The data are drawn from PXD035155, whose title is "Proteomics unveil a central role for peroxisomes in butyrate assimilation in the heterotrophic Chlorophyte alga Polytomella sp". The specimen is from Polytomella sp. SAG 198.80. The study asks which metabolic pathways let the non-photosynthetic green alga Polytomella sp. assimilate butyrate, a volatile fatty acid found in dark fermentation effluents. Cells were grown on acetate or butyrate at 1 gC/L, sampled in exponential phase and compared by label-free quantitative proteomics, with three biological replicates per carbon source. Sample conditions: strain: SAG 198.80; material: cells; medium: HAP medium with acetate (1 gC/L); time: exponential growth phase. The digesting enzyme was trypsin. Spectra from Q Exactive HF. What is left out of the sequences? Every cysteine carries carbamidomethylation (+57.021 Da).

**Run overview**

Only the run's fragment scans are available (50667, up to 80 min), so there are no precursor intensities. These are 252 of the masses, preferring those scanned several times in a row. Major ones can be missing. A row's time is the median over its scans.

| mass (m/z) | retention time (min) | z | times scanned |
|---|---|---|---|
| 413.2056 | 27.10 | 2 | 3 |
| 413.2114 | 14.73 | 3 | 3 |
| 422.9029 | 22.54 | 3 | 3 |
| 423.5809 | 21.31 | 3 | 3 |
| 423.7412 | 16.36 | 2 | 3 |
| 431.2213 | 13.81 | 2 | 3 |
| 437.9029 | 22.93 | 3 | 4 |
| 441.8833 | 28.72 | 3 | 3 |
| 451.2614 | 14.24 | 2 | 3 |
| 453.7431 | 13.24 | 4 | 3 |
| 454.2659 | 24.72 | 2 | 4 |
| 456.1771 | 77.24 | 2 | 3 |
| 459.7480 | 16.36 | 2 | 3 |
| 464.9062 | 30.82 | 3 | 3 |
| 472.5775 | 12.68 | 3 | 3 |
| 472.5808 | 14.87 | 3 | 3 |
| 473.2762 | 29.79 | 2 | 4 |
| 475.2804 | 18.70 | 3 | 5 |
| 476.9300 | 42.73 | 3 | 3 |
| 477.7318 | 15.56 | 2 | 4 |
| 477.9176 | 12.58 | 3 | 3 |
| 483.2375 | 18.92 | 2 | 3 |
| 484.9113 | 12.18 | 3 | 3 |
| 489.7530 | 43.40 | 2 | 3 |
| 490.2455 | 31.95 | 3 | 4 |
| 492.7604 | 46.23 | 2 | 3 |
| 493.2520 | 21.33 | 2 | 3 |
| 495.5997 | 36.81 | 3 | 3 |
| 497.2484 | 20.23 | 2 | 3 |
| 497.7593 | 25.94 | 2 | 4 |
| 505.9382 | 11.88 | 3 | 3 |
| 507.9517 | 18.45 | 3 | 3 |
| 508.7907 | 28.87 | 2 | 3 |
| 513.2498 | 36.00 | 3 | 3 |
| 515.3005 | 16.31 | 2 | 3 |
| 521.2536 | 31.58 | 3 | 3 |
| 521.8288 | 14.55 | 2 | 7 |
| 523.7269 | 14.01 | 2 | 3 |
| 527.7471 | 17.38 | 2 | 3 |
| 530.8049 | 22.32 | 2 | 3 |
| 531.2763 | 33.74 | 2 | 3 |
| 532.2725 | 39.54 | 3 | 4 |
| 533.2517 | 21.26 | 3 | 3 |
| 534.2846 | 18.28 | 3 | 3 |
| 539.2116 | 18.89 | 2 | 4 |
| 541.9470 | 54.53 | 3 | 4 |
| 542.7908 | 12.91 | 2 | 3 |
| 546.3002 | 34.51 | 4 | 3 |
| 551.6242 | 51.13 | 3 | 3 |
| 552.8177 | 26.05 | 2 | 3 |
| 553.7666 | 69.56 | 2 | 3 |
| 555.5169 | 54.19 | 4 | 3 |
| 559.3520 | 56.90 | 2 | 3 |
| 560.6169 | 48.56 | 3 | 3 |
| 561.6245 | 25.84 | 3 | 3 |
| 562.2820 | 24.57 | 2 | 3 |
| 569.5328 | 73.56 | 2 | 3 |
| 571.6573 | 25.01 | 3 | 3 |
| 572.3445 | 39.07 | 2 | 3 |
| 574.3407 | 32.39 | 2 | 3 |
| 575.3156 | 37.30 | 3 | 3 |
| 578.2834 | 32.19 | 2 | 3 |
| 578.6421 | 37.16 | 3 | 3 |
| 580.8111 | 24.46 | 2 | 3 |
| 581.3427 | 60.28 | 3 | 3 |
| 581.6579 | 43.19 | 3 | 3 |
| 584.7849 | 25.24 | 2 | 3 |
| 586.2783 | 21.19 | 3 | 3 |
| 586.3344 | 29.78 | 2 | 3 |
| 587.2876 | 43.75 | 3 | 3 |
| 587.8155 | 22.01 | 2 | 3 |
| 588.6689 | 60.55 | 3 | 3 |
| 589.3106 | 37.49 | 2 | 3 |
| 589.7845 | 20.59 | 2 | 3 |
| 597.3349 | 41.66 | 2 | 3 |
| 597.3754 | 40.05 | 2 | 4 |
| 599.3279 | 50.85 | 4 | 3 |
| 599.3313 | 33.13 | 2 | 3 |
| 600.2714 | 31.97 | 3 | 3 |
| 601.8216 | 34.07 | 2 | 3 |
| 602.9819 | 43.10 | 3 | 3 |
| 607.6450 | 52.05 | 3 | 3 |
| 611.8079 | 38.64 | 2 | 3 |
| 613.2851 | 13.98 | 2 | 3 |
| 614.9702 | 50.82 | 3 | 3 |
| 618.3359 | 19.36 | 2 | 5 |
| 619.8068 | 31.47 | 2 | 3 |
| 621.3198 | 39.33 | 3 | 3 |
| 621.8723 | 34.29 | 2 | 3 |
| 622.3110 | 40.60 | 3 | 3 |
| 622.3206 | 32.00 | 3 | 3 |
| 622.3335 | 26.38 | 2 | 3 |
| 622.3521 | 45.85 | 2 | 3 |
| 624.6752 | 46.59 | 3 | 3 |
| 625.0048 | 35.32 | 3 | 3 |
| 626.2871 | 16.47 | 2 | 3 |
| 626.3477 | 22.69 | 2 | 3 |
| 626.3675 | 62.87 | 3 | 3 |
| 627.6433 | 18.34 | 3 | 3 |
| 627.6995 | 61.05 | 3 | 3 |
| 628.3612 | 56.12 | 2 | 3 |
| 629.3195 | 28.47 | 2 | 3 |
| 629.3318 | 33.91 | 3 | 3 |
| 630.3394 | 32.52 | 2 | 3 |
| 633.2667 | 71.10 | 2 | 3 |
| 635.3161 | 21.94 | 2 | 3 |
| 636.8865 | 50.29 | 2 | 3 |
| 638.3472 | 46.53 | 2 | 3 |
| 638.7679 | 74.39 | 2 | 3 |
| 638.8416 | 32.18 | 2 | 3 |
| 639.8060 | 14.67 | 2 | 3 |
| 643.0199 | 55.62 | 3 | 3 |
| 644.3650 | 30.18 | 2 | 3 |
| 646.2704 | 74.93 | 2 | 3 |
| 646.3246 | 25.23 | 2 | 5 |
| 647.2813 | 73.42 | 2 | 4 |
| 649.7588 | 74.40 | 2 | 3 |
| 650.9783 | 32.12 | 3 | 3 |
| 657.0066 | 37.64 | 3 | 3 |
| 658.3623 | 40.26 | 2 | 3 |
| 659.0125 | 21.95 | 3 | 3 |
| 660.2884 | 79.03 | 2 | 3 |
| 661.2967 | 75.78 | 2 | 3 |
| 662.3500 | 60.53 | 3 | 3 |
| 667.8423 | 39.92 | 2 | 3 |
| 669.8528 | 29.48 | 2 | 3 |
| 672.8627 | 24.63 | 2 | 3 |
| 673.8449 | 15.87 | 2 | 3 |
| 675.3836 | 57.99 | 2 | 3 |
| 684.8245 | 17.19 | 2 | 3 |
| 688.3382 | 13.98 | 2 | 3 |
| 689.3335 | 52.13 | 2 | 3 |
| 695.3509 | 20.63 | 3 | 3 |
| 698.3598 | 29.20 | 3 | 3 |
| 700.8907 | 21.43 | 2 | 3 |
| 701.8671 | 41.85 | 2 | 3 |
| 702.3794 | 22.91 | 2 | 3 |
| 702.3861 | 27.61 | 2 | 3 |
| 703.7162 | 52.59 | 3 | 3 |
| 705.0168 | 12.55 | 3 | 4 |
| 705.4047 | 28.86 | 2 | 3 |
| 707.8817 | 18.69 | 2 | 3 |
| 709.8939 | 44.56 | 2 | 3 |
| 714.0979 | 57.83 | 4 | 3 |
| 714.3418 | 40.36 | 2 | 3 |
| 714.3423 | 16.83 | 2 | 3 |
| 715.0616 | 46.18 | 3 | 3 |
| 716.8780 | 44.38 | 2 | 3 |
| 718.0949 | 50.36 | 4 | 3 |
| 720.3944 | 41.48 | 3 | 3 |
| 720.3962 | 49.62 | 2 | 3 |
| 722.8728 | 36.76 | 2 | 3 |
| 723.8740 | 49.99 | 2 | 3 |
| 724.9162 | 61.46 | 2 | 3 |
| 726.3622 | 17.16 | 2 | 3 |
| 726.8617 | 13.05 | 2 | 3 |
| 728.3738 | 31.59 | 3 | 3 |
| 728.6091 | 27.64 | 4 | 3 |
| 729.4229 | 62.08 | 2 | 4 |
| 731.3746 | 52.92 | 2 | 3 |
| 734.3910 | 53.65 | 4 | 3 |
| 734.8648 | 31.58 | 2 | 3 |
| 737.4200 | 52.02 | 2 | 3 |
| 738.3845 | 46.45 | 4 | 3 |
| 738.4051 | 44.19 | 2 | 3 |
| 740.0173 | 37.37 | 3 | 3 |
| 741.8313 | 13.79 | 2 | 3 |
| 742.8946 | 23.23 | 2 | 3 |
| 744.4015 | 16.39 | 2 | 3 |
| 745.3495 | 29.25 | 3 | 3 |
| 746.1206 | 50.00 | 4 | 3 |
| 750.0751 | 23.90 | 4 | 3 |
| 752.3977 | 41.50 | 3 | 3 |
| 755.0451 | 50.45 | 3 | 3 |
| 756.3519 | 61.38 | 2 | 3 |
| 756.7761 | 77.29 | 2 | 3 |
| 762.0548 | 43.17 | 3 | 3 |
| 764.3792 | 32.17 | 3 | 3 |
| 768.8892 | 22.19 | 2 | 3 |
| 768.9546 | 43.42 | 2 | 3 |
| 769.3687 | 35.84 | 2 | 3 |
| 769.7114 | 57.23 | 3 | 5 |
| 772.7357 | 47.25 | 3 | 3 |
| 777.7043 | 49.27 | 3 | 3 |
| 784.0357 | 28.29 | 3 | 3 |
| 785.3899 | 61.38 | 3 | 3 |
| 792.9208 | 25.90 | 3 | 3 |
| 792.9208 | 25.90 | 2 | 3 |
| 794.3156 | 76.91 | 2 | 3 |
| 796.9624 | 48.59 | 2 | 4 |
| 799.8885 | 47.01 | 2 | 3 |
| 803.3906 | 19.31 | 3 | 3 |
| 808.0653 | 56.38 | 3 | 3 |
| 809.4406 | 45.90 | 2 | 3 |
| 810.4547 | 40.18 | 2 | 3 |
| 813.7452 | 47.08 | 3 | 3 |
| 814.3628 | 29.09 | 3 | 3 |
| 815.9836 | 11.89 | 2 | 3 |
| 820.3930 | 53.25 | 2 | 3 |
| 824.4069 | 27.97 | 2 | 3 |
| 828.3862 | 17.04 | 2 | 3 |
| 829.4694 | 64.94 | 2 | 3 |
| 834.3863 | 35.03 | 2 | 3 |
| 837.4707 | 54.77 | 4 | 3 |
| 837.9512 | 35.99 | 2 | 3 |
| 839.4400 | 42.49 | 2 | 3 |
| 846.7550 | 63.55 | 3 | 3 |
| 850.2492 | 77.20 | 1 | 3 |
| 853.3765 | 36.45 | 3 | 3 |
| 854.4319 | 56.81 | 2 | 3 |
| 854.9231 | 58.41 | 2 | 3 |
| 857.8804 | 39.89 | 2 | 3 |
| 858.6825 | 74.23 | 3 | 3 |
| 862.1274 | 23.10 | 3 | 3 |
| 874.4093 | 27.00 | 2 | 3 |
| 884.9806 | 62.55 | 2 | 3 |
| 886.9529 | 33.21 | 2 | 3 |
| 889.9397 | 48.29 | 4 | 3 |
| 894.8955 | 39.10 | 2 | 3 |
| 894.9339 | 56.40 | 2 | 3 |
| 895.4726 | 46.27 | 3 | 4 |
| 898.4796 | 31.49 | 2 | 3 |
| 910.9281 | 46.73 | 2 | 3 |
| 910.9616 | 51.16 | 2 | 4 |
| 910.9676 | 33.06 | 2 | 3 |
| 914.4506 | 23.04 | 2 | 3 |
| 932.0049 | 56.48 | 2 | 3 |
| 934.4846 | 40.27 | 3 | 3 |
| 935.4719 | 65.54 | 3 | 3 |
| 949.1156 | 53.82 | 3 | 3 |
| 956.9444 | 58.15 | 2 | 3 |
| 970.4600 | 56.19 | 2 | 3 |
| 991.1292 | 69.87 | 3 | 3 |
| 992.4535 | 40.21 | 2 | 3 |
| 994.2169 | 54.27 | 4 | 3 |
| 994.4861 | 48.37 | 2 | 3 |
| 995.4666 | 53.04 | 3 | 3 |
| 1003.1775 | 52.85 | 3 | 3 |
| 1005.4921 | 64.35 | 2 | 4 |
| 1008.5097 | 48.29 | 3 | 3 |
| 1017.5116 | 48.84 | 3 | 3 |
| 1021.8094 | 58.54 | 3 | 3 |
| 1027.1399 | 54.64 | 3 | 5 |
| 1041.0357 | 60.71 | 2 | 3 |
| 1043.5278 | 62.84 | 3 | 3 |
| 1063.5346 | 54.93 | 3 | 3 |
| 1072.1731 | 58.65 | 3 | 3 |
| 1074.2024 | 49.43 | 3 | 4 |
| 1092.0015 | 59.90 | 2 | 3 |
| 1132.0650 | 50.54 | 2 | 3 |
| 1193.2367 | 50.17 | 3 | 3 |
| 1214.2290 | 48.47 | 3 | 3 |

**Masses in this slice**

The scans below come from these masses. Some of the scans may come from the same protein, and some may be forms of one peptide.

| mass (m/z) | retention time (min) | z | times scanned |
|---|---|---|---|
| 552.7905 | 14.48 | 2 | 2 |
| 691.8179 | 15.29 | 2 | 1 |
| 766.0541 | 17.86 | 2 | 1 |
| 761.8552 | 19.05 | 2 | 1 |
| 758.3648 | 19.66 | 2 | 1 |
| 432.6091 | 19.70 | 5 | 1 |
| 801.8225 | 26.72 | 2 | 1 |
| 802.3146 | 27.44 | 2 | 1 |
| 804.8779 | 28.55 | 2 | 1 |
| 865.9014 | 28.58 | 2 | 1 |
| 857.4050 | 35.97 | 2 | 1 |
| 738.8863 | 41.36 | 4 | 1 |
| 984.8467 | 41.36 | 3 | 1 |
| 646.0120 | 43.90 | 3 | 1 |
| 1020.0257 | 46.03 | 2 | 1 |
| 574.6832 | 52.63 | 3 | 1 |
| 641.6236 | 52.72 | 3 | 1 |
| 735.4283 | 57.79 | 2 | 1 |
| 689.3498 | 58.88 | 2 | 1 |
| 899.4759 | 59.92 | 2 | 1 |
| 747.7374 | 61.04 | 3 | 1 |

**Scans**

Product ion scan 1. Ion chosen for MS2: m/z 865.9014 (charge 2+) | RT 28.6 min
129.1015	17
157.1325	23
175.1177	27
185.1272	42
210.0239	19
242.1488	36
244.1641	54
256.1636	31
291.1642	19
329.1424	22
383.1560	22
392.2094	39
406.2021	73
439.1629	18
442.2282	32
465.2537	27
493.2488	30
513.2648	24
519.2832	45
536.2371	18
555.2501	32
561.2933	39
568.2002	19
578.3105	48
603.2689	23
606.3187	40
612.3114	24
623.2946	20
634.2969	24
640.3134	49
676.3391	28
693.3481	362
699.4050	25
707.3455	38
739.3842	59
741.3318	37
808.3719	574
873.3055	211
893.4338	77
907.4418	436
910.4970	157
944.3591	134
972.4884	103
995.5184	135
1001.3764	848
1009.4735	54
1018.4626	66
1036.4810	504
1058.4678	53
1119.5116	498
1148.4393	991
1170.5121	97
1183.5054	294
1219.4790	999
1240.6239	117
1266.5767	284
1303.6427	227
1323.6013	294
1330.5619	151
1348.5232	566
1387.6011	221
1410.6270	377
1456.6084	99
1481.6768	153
Interpretation: ALASGFM[Oxidation]EVDSSLGSSR picked at isotope +1
Probability correct: 99%
Marked peaks:
| m/z | ion |
|---|---|
| 808.3719 | y8 |
| 1036.4810 | y10 |
| 907.4418 | y9 |
| 693.3481 | y7 |
| 1323.6013 | y13-CH4SO |
| 1183.5054 | y11 |
| 1387.6011 | y13 |
| 1481.6768 | y15-CH4SO |
| 406.2021 | y4 |
| 1018.4626 | y10-H2O |
| 519.2832 | y5 |
| 185.1272 | b2 |
| 606.3187 | y6 |
| 256.1636 | b3 |
| 175.1177 | y1 |
| 157.1325 | a2 |
| 439.1629 | internal SGFM[Oxidation] |

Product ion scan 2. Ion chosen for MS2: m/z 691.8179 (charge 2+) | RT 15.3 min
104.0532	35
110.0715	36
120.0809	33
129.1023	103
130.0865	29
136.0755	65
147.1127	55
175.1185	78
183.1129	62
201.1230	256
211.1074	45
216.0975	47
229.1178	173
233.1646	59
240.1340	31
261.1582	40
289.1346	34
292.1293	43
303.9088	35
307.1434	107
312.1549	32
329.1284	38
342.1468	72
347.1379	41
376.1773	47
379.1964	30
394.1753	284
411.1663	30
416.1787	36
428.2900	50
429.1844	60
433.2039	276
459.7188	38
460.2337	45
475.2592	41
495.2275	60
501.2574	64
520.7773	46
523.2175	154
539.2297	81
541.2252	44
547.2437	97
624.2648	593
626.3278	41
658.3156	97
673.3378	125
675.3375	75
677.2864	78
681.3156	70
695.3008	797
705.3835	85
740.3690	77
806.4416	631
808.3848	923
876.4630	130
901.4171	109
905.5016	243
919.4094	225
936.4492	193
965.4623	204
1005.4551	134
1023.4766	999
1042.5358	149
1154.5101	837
Interpretation: EVMSQLATESCK
Probability correct: 99%
Marked peaks:
| m/z | ion |
|---|---|
| 1023.4766 | y9 |
| 808.3848 | y7 |
| 1154.5101 | y10 |
| 695.3008 | y6 |
| 624.2648 | y5 |
| 394.1753 | y3 |
| 201.1230 | a2 |
| 919.4094 | y8-NH3 |
| 936.4492 | y8 |
| 229.1178 | b2 |
| 523.2175 | y4 |
| 307.1434 | y2 |
| 129.1023 | y1-H2O |
| 677.2864 | y6-H2O |
| 342.1468 | b3-H2O |
| 429.1844 | b4-H2O |
| 147.1127 | y1 |
| 216.0975 | internal SQ |
| 211.1074 | b2-H2O |
| 347.1379 | internal MSQ |
| 459.7188 | y8-H2O 2+ |
| 329.1284 | internal MSQ-H2O |
| 104.0532 | imm M |
| 289.1346 | y2-H2O |
| 130.0865 | y1-NH3 |

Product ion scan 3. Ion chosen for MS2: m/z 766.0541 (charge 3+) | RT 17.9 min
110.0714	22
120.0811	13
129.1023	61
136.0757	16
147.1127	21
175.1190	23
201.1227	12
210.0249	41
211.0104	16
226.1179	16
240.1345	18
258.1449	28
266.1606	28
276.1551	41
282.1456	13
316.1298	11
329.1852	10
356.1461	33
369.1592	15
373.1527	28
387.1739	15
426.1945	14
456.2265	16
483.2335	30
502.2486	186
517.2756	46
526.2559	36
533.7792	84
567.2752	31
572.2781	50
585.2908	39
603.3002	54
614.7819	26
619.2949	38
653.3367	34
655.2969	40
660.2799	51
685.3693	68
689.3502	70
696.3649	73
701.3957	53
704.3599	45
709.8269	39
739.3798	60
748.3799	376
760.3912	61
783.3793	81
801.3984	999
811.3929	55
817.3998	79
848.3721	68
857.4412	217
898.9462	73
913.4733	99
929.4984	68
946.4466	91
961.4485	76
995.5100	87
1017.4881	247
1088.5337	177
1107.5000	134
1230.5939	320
Interpretation: KGWEAIDLTTDHKPTTPEEK
Probability correct: 99%
Marked peaks:
| m/z | ion |
|---|---|
| 801.3984 | y7 |
| 748.3799 | b13 2+ |
| 1230.5939 | b11 |
| 502.2486 | y4 |
| 913.4733 | b8 |
| 533.7792 | y9 2+ |
| 783.3793 | b7-NH3 |
| 685.3693 | b6 |
| 929.4984 | y8 |
| 760.3912 | precursor-NH3 3+ |
| 129.1023 | y1-H2O |
| 739.3798 | b13-H2O 2+ |
| 603.3002 | y5 |
| 572.2781 | b5 |
| 704.3599 | y6 |
| 276.1551 | y2 |
| 655.2969 | internal PTTPEE |
| 585.2908 | y5-H2O |
| 356.1461 | internal PEE |
| 483.2335 | b4-H2O |
| 258.1449 | y2-H2O |
| 266.1606 | internal HK |
| 373.1527 | internal GWE |
| 110.0714 | imm H |
| 147.1127 | y1 |
| 316.1298 | internal WE |

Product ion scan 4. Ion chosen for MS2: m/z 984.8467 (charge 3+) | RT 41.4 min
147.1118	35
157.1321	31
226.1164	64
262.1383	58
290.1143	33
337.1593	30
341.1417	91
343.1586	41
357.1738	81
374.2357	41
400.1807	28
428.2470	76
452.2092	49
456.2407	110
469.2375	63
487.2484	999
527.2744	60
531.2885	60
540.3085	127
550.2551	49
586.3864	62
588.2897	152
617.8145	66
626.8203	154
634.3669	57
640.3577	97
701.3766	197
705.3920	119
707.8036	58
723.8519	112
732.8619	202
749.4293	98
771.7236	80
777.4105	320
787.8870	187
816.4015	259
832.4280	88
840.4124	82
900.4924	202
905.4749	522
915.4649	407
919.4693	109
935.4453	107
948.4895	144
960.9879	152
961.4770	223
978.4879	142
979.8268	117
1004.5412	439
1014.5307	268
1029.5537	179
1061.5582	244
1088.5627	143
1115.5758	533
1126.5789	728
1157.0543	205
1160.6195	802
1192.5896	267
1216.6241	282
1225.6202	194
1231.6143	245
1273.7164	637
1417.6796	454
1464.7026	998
Interpretation: ALGDVLAHQVGVISQPDHTVVDLTPQDK
Probability correct: 99%
Marked peaks:
| m/z | ion |
|---|---|
| 487.2484 | y4 |
| 1464.7026 | y13 |
| 1160.6195 | b12 |
| 1126.5789 | b22 2+ |
| 1273.7164 | b13 |
| 1115.5758 | y10 |
| 905.4749 | b9 |
| 1004.5412 | b10 |
| 915.4649 | y8 |
| 777.4105 | b8 |
| 1014.5307 | y9 |
| 1192.5896 | y22 2+ |
| 816.4015 | y7 |
| 1061.5582 | b11 |
| 961.4770 | b19-NH3 2+ |
| 732.8619 | y13 2+ |
| 701.3766 | y6 |
| 787.8870 | y14-H2O 2+ |
| 626.8203 | y11 2+ |
| 960.9879 | b19-H2O 2+ |
| 588.2897 | y5 |
| 1088.5627 | y20 2+ |
| 723.8519 | y13-H2O 2+ |
| 456.2407 | b5 |
| 919.4693 | b18 2+ |
| 640.3577 | b7 |
| 341.1417 | internal QPD |
| 840.4124 | y15 2+ |
| 357.1738 | b4 |
| 428.2470 | a5 |
| 617.8145 | y11-H2O 2+ |
| 226.1164 | internal QP |
| 469.2375 | y4-H2O |
| 531.2885 | b11 2+ |
| 262.1383 | y2 |
| 550.2551 | internal PDHTV |
| 147.1118 | y1 |
| 157.1321 | a2 |
| 337.1593 | internal AHQ |

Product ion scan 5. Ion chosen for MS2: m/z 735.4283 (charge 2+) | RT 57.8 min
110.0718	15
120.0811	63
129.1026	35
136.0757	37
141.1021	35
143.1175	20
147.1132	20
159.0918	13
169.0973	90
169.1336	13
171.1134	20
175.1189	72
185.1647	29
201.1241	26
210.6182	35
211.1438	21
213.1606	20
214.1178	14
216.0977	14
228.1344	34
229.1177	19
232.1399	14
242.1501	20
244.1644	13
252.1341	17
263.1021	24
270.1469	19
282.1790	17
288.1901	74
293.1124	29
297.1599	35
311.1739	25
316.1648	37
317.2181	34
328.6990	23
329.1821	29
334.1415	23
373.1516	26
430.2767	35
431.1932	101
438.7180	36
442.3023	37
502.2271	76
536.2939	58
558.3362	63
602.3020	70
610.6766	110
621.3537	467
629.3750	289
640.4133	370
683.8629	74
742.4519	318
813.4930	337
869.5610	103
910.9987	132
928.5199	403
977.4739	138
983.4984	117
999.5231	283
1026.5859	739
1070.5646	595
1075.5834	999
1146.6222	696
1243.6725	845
Interpretation: LIPAFDALAQAALR
Probability correct: 99%
Marked peaks:
| m/z | ion |
|---|---|
| 1075.5834 | y10 |
| 1243.6725 | y12 |
| 1146.6222 | y11 |
| 928.5199 | y9 |
| 813.4930 | y8 |
| 742.4519 | y7 |
| 629.3750 | y6 |
| 431.1932 | internal PAFD |
| 169.0973 | internal PA |
| 502.2271 | internal PAFDA |
| 175.1189 | y1 |
| 558.3362 | y5 |
| 120.0811 | imm F |
| 316.1648 | internal PAF |
| 141.1021 | internal PA-CO |
| 430.2767 | y4 |
| 263.1021 | internal FD |
| 334.1415 | internal AFD |
| 211.1438 | internal IP |
| 282.1790 | internal IPA |

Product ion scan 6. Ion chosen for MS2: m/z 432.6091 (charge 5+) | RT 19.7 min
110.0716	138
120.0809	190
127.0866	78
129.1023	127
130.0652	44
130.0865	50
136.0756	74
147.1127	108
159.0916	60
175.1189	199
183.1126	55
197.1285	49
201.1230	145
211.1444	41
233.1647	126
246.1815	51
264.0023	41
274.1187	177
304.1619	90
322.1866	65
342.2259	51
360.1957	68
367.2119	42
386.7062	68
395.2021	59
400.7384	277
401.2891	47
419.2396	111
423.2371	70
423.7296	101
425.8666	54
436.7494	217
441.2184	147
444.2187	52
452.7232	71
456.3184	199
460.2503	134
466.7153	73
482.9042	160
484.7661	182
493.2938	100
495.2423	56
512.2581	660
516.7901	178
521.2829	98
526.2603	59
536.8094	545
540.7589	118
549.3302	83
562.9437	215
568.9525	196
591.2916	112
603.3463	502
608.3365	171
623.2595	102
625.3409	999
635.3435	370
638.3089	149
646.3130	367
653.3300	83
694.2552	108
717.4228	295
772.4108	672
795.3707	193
Interpretation: GPDWSGLHQTGNHFLAHER
Probability correct: 90%
Marked peaks:
| m/z | ion |
|---|---|
| 625.3409 | y5 |
| 772.4108 | y6 |
| 512.2581 | y4 |
| 646.3130 | y11-H2O 2+ |
| 175.1189 | y1 |
| 120.0809 | imm F |
| 482.9042 | y12 3+ |
| 441.2184 | y3 |
| 110.0716 | imm H |
| 591.2916 | y10 2+ |
| 304.1619 | y2 |
| 127.0866 | a2 |
| 386.7062 | y6 2+ |
| 322.1866 | internal LAH |
| 159.0916 | imm W |
| 395.2021 | internal SGLH |

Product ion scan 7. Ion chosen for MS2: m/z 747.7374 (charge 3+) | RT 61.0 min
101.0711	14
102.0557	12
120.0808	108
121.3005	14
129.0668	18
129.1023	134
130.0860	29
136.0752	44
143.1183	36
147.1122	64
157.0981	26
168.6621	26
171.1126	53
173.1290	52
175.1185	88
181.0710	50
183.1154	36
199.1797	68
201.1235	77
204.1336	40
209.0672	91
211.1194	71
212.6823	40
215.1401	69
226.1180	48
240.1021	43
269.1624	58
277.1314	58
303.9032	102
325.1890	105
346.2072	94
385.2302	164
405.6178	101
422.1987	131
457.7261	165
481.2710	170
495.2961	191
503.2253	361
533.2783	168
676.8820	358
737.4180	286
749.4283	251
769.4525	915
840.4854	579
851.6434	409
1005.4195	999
Interpretation: QQAFEGLCALLVAAPGAVVAAGK
Probability correct: 60%
Marked peaks:
| m/z | ion |
|---|---|
| 769.4525 | y9 |
| 840.4854 | y10 |
| 385.2302 | y9 2+ |
| 129.1023 | y1-H2O |
| 120.0808 | imm F |
| 346.2072 | y4 |
| 147.1122 | y1 |
| 226.1180 | internal APG |
| 204.1336 | y2 |
| 130.0860 | y1-NH3 |
| 101.0711 | a1 |
| 102.0557 | imm E |

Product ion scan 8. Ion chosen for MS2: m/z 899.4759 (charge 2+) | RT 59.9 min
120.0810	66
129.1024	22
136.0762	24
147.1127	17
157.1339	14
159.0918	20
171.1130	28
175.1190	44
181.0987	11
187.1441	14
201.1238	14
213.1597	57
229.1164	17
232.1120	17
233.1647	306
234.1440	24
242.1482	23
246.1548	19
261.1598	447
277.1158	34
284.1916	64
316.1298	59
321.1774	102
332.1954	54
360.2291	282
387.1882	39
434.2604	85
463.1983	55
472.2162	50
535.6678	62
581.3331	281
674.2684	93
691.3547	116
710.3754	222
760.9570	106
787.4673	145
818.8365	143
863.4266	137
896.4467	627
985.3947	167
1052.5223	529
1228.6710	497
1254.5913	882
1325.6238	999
Interpretation: FIVLASDGVWEFISSK
Probability correct: 99%
Marked peaks:
| m/z | ion |
|---|---|
| 1325.6238 | y12 |
| 1254.5913 | y11 |
| 896.4467 | y7 |
| 1052.5223 | y9 |
| 261.1598 | b2 |
| 233.1647 | a2 |
| 360.2291 | b3 |
| 581.3331 | y5 |
| 710.3754 | y6 |
| 321.1774 | y3 |
| 434.2604 | y4 |
| 120.0810 | imm F |
| 316.1298 | internal WE |
| 213.1597 | internal IV |
| 463.1983 | internal WEF |
| 472.2162 | internal GVWE |
| 387.1882 | internal LASD |
| 277.1158 | internal EF |
| 234.1440 | y2 |
| 129.1024 | y1-H2O |
| 159.0918 | imm W |
| 147.1127 | y1 |
| 201.1238 | internal IS |

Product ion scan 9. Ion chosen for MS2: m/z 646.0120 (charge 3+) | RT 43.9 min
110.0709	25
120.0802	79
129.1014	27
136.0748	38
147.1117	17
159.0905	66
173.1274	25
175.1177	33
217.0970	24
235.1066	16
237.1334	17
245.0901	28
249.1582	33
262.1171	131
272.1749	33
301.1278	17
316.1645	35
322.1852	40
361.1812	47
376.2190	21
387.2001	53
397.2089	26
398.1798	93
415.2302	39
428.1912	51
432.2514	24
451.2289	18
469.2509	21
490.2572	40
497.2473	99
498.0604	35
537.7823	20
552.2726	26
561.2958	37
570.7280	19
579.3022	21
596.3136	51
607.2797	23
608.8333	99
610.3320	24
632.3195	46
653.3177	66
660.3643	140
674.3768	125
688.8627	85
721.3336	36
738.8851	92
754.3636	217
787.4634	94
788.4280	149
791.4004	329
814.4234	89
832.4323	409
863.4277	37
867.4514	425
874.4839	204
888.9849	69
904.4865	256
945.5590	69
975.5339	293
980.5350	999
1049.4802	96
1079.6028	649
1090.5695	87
Interpretation: FNVVPYHVIITTTEFR
Probability correct: 99%
Marked peaks:
| m/z | ion |
|---|---|
| 980.5350 | y8 |
| 1079.6028 | y9 |
| 867.4514 | y7 |
| 754.3636 | y6 |
| 788.4280 | y13 2+ |
| 262.1171 | b2 |
| 608.8333 | y10 2+ |
| 497.2473 | internal VPYH |
| 398.1798 | internal PYH |
| 738.8851 | y12 2+ |
| 120.0802 | imm F |
| 653.3177 | y5 |
| 361.1812 | b3 |
| 322.1852 | y2 |
| 136.0748 | imm Y |
| 175.1177 | y1 |
| 245.0901 | b2-NH3 |
| 552.2726 | y4 |
| 110.0709 | imm H |
| 610.3320 | internal PYHVI |
| 451.2289 | y3 |
| 301.1278 | internal YH |
| 237.1334 | internal HV |

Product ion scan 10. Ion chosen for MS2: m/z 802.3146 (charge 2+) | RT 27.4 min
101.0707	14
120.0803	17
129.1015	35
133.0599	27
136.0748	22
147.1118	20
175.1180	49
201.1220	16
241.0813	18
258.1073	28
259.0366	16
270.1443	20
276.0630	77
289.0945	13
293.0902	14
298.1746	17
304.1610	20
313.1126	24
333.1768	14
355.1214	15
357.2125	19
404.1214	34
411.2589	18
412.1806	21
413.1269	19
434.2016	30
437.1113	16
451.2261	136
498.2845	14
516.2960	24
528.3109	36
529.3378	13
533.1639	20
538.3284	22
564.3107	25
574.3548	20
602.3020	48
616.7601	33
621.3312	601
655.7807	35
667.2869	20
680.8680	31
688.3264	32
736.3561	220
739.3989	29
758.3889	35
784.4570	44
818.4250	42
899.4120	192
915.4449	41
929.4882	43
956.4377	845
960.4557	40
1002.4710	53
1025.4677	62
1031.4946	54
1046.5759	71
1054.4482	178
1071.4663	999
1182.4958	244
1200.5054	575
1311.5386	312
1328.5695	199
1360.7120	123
Interpretation: DCQEN[Deamidated]GYDGIFER
Probability correct: 99%
Marked peaks:
| m/z | ion |
|---|---|
| 1071.4663 | y9 |
| 956.4377 | y8 |
| 621.3312 | y5 |
| 1200.5054 | y10 |
| 1311.5386 | y11-NH3 |
| 1182.4958 | y10-H2O |
| 736.3561 | y6 |
| 1328.5695 | y11 |
| 899.4120 | y7 |
| 1054.4482 | y9-NH3 |
| 451.2261 | y3 |
| 276.0630 | b2 |
| 175.1180 | y1 |
| 655.7807 | y11-H2O 2+ |
| 404.1214 | b3 |
| 434.2016 | y3-NH3 |
| 258.1073 | internal QE |
| 564.3107 | y4 |
| 136.0748 | imm Y |
| 533.1639 | b4 |
| 304.1610 | y2 |
| 120.0803 | imm F |
| 101.0707 | imm Q |
| 289.0945 | internal CQ |

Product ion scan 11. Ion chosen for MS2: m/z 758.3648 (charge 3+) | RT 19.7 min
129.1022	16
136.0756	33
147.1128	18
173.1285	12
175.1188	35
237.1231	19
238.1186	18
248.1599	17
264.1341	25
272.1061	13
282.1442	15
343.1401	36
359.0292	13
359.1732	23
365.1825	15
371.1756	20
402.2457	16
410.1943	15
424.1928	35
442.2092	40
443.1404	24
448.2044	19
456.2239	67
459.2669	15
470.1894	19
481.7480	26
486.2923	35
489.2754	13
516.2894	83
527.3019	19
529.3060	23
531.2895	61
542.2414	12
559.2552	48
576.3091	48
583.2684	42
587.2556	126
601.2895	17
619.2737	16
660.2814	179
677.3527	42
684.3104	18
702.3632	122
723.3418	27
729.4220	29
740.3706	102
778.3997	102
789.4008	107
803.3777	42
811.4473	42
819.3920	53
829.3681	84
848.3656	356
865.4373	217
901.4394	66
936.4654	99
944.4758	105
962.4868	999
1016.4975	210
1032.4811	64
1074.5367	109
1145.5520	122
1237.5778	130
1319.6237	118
Interpretation: TQGHYPYPTTYPSTTSLNSR picked at isotope +2
Probability correct: 99%
Marked peaks:
| m/z | ion |
|---|---|
| 962.4868 | y9 |
| 865.4373 | y8 |
| 587.2556 | b5 |
| 944.4758 | y9-H2O |
| 778.3997 | y7 |
| 829.3681 | b7-H2O |
| 576.3091 | y5 |
| 677.3527 | y6 |
| 424.1928 | b4 |
| 175.1188 | y1 |
| 136.0756 | imm Y |
| 481.7480 | y9 2+ |
| 684.3104 | b6 |
| 489.2754 | y4 |

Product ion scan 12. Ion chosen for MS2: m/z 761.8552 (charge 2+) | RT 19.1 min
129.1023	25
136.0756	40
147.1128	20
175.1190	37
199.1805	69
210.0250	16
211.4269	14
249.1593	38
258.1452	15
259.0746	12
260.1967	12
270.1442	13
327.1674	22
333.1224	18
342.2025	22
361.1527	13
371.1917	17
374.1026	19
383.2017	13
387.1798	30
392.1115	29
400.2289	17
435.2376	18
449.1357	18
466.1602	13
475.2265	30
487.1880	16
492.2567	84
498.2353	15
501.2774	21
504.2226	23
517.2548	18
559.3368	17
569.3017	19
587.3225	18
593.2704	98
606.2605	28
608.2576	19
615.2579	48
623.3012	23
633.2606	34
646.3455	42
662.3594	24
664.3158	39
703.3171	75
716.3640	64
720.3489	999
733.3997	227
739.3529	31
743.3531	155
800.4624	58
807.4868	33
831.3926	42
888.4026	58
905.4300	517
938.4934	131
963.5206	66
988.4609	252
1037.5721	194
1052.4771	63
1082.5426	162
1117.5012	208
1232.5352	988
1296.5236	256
Interpretation: LIDEM[Oxidation]GQPMGPYR
Probability correct: 99%
Marked peaks:
| m/z | ion |
|---|---|
| 720.3489 | y6 |
| 1232.5352 | y11-CH4SO |
| 905.4300 | y8 |
| 1296.5236 | y11 |
| 988.4609 | y9-CH4SO |
| 492.2567 | y4 |
| 703.3171 | y6-NH3 |
| 199.1805 | a2 |
| 1052.4771 | y9 |
| 888.4026 | y8-NH3 |
| 136.0756 | imm Y |
| 175.1190 | y1 |
| 475.2265 | y4-NH3 |
| 392.1115 | internal DEM[Oxidation] |
| 623.3012 | y5 |
| 342.2025 | b3 |
| 374.1026 | internal DEM[Oxidation]-H2O |
| 435.2376 | y3 |
| 333.1224 | internal M[Oxidation]GQ |
| 449.1357 | internal DEM[Oxidation]G |

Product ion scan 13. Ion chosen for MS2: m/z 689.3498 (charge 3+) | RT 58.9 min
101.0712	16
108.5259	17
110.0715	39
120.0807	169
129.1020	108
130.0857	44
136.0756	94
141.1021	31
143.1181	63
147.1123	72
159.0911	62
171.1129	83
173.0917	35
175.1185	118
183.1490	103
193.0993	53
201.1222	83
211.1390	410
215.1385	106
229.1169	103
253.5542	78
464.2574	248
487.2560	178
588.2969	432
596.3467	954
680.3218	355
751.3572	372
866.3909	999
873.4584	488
Interpretation: VAPLFETLTDLDASESVMK
Probability correct: 90%
Marked peaks:
| m/z | ion |
|---|---|
| 866.3909 | y8 |
| 588.2969 | internal PLFET |
| 751.3572 | y7 |
| 680.3218 | y6 |
| 464.2574 | y4 |
| 487.2560 | internal PLFE |
| 120.0807 | imm F |
| 129.1020 | y1-H2O |
| 215.1385 | internal TL |
| 229.1169 | internal DL |
| 171.1129 | b2 |
| 201.1222 | internal DL-CO |
| 147.1123 | y1 |
| 143.1181 | a2 |
| 130.0857 | y1-NH3 |

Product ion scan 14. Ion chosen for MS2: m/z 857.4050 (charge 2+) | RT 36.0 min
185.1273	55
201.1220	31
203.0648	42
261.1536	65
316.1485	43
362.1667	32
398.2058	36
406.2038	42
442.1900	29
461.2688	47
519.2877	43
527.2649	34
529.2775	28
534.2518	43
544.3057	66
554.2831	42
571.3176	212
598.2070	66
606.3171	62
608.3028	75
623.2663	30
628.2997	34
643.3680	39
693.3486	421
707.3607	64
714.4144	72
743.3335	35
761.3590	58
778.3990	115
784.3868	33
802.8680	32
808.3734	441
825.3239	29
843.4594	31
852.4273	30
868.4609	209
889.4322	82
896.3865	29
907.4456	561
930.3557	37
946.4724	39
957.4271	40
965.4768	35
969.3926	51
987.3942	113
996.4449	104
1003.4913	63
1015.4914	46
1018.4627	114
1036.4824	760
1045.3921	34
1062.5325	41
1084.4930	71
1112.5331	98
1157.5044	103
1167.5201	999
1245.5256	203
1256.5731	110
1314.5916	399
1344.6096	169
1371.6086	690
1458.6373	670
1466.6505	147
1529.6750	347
Interpretation: ALASGFMEVDSSLGSSR
Probability correct: 99%
Marked peaks:
| m/z | ion |
|---|---|
| 1167.5201 | y11 |
| 1036.4824 | y10 |
| 1371.6086 | y13 |
| 1458.6373 | y14 |
| 907.4456 | y9 |
| 808.3734 | y8 |
| 693.3486 | y7 |
| 1314.5916 | y12 |
| 1529.6750 | y15 |
| 1018.4627 | y10-H2O |
| 889.4322 | y9-H2O |
| 606.3171 | y6 |
| 185.1273 | b2 |
| 519.2877 | y5 |
| 203.0648 | internal DS |
| 406.2038 | y4 |
| 201.1220 | internal SL |
| 529.2775 | b6-H2O |

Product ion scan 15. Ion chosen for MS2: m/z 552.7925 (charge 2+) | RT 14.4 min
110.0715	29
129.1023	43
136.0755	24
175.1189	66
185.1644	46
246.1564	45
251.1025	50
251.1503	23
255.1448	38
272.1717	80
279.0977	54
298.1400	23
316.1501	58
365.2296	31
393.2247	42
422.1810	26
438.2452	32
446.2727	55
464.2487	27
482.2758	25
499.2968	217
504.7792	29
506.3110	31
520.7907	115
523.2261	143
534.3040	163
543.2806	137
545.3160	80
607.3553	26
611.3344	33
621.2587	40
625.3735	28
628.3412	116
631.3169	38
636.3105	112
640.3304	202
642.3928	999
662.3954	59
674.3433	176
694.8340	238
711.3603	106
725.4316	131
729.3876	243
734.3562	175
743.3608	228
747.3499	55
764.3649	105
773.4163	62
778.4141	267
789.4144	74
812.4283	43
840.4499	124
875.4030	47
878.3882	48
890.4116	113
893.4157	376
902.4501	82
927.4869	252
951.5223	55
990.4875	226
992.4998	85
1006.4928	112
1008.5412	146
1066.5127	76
Interpretation: LSDM[Oxidation]PVAISR
Probability correct: 90%
Marked peaks:
| m/z | ion |
|---|---|
| 642.3928 | y6 |
| 927.4869 | y9-CH4SO |
| 725.4316 | y7-CH4SO |
| 520.7907 | precursor-CH4SO 2+ |
| 175.1189 | y1 |
| 316.1501 | b3 |
| 446.2727 | y4 |
| 298.1400 | b3-H2O |

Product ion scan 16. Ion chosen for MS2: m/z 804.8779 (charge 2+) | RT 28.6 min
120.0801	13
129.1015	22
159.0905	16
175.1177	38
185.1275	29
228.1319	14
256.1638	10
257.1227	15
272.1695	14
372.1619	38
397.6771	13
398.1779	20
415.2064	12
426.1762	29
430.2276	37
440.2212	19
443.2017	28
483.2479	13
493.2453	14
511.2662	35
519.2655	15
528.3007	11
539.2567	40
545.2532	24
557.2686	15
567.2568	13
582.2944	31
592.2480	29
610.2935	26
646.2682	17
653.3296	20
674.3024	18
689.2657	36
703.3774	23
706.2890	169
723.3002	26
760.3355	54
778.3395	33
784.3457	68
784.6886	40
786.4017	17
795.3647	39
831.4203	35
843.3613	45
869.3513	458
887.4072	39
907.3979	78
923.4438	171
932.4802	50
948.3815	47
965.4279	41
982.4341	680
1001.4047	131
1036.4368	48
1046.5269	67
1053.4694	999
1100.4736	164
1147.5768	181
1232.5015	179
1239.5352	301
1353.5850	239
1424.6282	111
Interpretation: LAANWALYNCQER
Probability correct: 99%
Marked peaks:
| m/z | ion |
|---|---|
| 1053.4694 | y8 |
| 982.4341 | y7 |
| 869.3513 | y6 |
| 1353.5850 | y10 |
| 706.2890 | y5 |
| 1424.6282 | y11 |
| 1036.4368 | y8-NH3 |
| 539.2567 | b5-NH3 |
| 175.1177 | y1 |
| 372.1619 | internal ANW |
| 689.2657 | y5-NH3 |
| 592.2480 | y4 |
| 426.1762 | y6-H2O 2+ |
| 185.1275 | b2 |
| 443.2017 | internal AANW |
| 610.2935 | b6-NH3 |
| 159.0905 | imm W |
| 257.1227 | internal AAN |
| 256.1638 | b3 |

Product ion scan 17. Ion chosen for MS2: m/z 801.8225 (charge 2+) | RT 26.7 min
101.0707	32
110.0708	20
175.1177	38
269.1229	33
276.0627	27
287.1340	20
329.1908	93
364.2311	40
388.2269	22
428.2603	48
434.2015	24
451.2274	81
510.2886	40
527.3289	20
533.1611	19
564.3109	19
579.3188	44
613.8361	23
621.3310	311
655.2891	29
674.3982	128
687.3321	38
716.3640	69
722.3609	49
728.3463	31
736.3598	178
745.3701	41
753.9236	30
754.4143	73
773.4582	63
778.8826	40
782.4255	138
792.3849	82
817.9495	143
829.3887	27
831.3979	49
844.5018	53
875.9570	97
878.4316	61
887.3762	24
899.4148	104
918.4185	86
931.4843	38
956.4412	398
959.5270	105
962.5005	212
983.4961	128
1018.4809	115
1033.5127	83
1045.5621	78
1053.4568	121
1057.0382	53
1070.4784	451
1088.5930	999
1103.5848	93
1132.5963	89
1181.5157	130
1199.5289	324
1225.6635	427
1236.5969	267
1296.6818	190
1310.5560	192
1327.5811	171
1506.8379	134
Relative to scan 10, this peptide measures about 0.98 Da lighter. The peaks in common include scan 10's b4, y1, y3, y4, y5, y6, y7 and y8. Moved by the same mass: scan 10's y9 to 1070.4784, y10 to 1199.5289, y11 to 1327.5811.
Interpretation: DCQENGYDGIFER
Probability correct: 99%
Marked peaks:
| m/z | ion |
|---|---|
| 1070.4784 | y9 |
| 956.4412 | y8 |
| 1199.5289 | y10 |
| 621.3310 | y5 |
| 1310.5560 | y11-NH3 |
| 736.3598 | y6 |
| 1327.5811 | y11 |
| 1181.5157 | y10-H2O |
| 1053.4568 | y9-NH3 |
| 899.4148 | y7 |
| 451.2274 | y3 |
| 175.1177 | y1 |
| 101.0707 | imm Q |
| 655.2891 | y11-H2O 2+ |
| 276.0627 | b2 |
| 434.2015 | y3-NH3 |
| 287.1340 | y2-NH3 |
| 564.3109 | y4 |
| 533.1611 | b4 |

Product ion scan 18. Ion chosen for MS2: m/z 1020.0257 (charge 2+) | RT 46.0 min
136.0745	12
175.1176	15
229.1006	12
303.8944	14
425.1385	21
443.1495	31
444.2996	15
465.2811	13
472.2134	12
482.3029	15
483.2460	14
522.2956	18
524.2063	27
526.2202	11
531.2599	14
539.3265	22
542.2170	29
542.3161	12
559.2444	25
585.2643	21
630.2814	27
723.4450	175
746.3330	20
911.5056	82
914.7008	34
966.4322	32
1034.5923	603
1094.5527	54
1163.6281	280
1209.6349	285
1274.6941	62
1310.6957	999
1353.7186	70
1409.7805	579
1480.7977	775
Interpretation: SSGGGNVAVFEPVDALGPPLR
Probability correct: 90%
Marked peaks:
| m/z | ion |
|---|---|
| 1310.6957 | y12 |
| 1480.7977 | y14 |
| 1034.5923 | y10 |
| 1409.7805 | y13 |
| 1163.6281 | y11 |
| 723.4450 | y7 |
| 443.1495 | b6-NH3 |
| 542.2170 | b7-NH3 |
| 630.2814 | b8 |
| 559.2444 | b7 |
| 539.3265 | y5 |
| 522.2956 | y5-NH3 |
| 175.1176 | y1 |
| 482.3029 | y4 |
| 465.2811 | y4-NH3 |

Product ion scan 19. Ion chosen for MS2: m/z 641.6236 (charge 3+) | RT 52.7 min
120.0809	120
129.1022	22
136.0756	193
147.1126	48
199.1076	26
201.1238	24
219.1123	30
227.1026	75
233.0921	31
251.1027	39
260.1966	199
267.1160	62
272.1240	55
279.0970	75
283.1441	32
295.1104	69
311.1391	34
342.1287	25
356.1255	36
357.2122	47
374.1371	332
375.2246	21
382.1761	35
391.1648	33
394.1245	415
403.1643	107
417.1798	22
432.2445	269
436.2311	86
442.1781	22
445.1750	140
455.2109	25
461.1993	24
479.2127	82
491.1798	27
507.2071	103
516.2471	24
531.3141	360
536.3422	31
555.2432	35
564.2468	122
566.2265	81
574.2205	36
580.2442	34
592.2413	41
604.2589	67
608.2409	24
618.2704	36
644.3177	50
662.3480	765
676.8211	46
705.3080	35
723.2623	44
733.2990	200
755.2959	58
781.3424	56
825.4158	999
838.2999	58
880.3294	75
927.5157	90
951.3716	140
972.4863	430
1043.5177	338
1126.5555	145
Interpretation: unidentified

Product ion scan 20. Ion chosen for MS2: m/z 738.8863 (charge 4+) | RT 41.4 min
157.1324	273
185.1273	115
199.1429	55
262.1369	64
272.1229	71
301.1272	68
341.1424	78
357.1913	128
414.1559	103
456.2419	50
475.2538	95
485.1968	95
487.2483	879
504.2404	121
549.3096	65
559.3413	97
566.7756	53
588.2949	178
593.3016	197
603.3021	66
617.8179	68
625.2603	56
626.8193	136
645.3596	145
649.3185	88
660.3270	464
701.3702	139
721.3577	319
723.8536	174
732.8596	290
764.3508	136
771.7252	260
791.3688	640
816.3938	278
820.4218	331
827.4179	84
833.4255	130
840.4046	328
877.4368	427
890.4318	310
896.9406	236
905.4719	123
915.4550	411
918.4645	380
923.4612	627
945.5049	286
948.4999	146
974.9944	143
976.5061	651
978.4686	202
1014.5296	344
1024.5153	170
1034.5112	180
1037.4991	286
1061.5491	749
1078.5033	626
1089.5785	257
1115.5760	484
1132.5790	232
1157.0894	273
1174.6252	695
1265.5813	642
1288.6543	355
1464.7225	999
The same neutral mass as scan 4, in a different charge state and at about the same time. Shared peaks include that scan's y7, y8, y9, y10, y11 2+, y13, y13 2+ and y15 2+.
Interpretation: ALGDVLAHQVGVISQPDHTVVDLTPQDK
Probability correct: 99%
Marked peaks:
| m/z | ion |
|---|---|
| 1464.7225 | y13 |
| 487.2483 | y4 |
| 1061.5491 | b11 |
| 1174.6252 | b23-NH3 2+ |
| 923.4612 | y26 3+ |
| 1115.5760 | y10 |
| 915.4550 | y8 |
| 1014.5296 | y9 |
| 840.4046 | y15 2+ |
| 732.8596 | y13 2+ |
| 816.3938 | y7 |
| 157.1324 | a2 |
| 1157.0894 | y21 2+ |
| 771.7252 | y21 3+ |
| 896.9406 | y16 2+ |
| 588.2949 | y5 |
| 723.8536 | y13-H2O 2+ |
| 1024.5153 | y19 2+ |
| 974.9944 | y18 2+ |
| 701.3702 | y6 |
| 626.8193 | y11 2+ |
| 905.4719 | b9 |
| 185.1273 | b2 |
| 649.3185 | internal PDHTVV |
| 341.1424 | internal QPD |
| 272.1229 | internal GDV |
| 617.8179 | y11-H2O 2+ |
| 262.1369 | y2 |
| 199.1429 | internal VV |
| 456.2419 | b5 |

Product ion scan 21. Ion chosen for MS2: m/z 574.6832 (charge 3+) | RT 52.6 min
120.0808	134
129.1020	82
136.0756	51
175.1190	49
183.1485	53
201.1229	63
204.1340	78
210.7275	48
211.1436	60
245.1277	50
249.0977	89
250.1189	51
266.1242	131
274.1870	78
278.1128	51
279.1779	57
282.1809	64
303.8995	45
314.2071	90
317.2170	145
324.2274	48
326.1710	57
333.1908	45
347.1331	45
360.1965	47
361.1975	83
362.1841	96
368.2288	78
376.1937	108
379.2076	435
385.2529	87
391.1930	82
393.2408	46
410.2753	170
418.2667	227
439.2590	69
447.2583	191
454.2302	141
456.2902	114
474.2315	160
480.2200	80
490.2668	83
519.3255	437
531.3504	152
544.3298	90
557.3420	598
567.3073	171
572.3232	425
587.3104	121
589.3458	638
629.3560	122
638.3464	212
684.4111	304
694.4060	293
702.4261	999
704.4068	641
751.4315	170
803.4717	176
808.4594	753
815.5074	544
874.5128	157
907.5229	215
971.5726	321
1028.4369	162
Interpretation: QHLPIILVNYLTLGK
Probability correct: 99%
Marked peaks:
| m/z | ion |
|---|---|
| 702.4261 | b6 |
| 808.4594 | y7 |
| 589.3458 | b5 |
| 815.5074 | b7 |
| 379.2076 | b3 |
| 572.3232 | b5-NH3 |
| 684.4111 | b6-H2O |
| 694.4060 | y6 |
| 418.2667 | y4 |
| 907.5229 | y8 |
| 751.4315 | b13-NH3 2+ |
| 531.3504 | y5 |
| 317.2170 | y3 |
| 266.1242 | b2 |
| 362.1841 | b3-NH3 |
| 249.0977 | b2-NH3 |
| 490.2668 | internal LVNY |
| 361.1975 | b3-H2O |
| 129.1020 | y1-H2O |
| 204.1340 | y2 |
| 201.1229 | y4-NH3 2+ |
| 211.1436 | internal LP |
| 183.1485 | internal LP-CO |
| 278.1128 | internal NY |
| 250.1189 | internal NY-CO |
| 136.0756 | imm Y |
| 324.2274 | internal LPI |

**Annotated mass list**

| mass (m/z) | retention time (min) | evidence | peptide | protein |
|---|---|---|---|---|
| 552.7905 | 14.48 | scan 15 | LSDM[Oxidation]PVAISR | Attractin/MKLN-like beta-propeller domain-containing protein (A0A7S0UVS6) |
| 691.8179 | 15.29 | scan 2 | EVMSQLATESCK | Phosphoenolpyruvate carboxylase (A0A7S0V6Q7) |
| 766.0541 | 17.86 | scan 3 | KGWEAIDLTTDHKPTTPEEK | PPM-type phosphatase domain-containing protein (A0A7S0YI47) |
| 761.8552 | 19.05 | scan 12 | LIDEM[Oxidation]GQPMGPYR | PPM-type phosphatase domain-containing protein (A0A7S0YI47) |
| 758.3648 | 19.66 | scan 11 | TQGHYPYPTTYPSTTSLNSR picked at isotope +2 | Phosphoenolpyruvate carboxylase (A0A7S0V6Q7) |
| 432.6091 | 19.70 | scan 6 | GPDWSGLHQTGNHFLAHER | Glutamine amidotransferase type-2 domain-containing protein (A0A7S0UXR1) |
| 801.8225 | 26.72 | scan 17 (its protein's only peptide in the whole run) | DCQENGYDGIFER | Uncharacterized protein (A0A7S0UM08) (rests on one peptide) |
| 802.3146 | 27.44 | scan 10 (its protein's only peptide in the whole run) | DCQEN[Deamidated]GYDGIFER | Uncharacterized protein (A0A7S0UM08) (rests on one peptide) |
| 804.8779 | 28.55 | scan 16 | LAANWALYNCQER | Phosphoenolpyruvate carboxylase (A0A7S0V6Q7) |
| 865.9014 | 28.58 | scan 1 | ALASGFM[Oxidation]EVDSSLGSSR picked at isotope +1 | PPM-type phosphatase domain-containing protein (A0A7S0YI47) |
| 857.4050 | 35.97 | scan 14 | ALASGFMEVDSSLGSSR | PPM-type phosphatase domain-containing protein (A0A7S0YI47) |
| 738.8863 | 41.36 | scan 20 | ALGDVLAHQVGVISQPDHTVVDLTPQDK | PPM-type phosphatase domain-containing protein (A0A7S0YI47) |
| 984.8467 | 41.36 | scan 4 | ALGDVLAHQVGVISQPDHTVVDLTPQDK | PPM-type phosphatase domain-containing protein (A0A7S0YI47) |
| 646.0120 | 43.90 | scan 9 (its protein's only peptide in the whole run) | FNVVPYHVIITTTEFR | ATP adenylyltransferase (A0A7S0YL58) (rests on one peptide) |
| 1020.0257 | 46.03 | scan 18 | SSGGGNVAVFEPVDALGPPLR | Phosphoenolpyruvate carboxylase (A0A7S0V6Q7) |
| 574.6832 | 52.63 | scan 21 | QHLPIILVNYLTLGK | PPM-type phosphatase domain-containing protein (A0A7S0YI47) |
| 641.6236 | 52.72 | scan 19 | unknown | - |
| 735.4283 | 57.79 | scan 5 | LIPAFDALAQAALR | Importin N-terminal domain-containing protein (A0A7S0YTI6) |
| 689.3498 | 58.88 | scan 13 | VAPLFETLTDLDASESVMK | Phosphoenolpyruvate carboxylase (A0A7S0V6Q7) |
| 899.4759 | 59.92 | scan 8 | FIVLASDGVWEFISSK | PPM-type phosphatase domain-containing protein (A0A7S0YI47) |
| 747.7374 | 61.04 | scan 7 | QQAFEGLCALLVAAPGAVVAAGK (uncertain) | Importin N-terminal domain-containing protein (A0A7S0YTI6), if the peptide is right |

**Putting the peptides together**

- Scans 1, 3, 4, 8, 12, 14, 20 and 21: 6 peptides of PPM-type phosphatase domain-containing protein (PPAR00522_LOCUS8103, A0A7S0YI47, Polytomella parva). These scans cover residues 208-222, 227-243, 281-300, 313-325 and 341-384 of its 438 residues.
- Scans 2, 11, 13, 16 and 18: 5 peptides of Phosphoenolpyruvate carboxylase (PPAR00522_LOCUS15599, A0A7S0V6Q7, Polytomella parva). These scans cover residues 17-76, 112-124 and 217-228 of its 442 residues.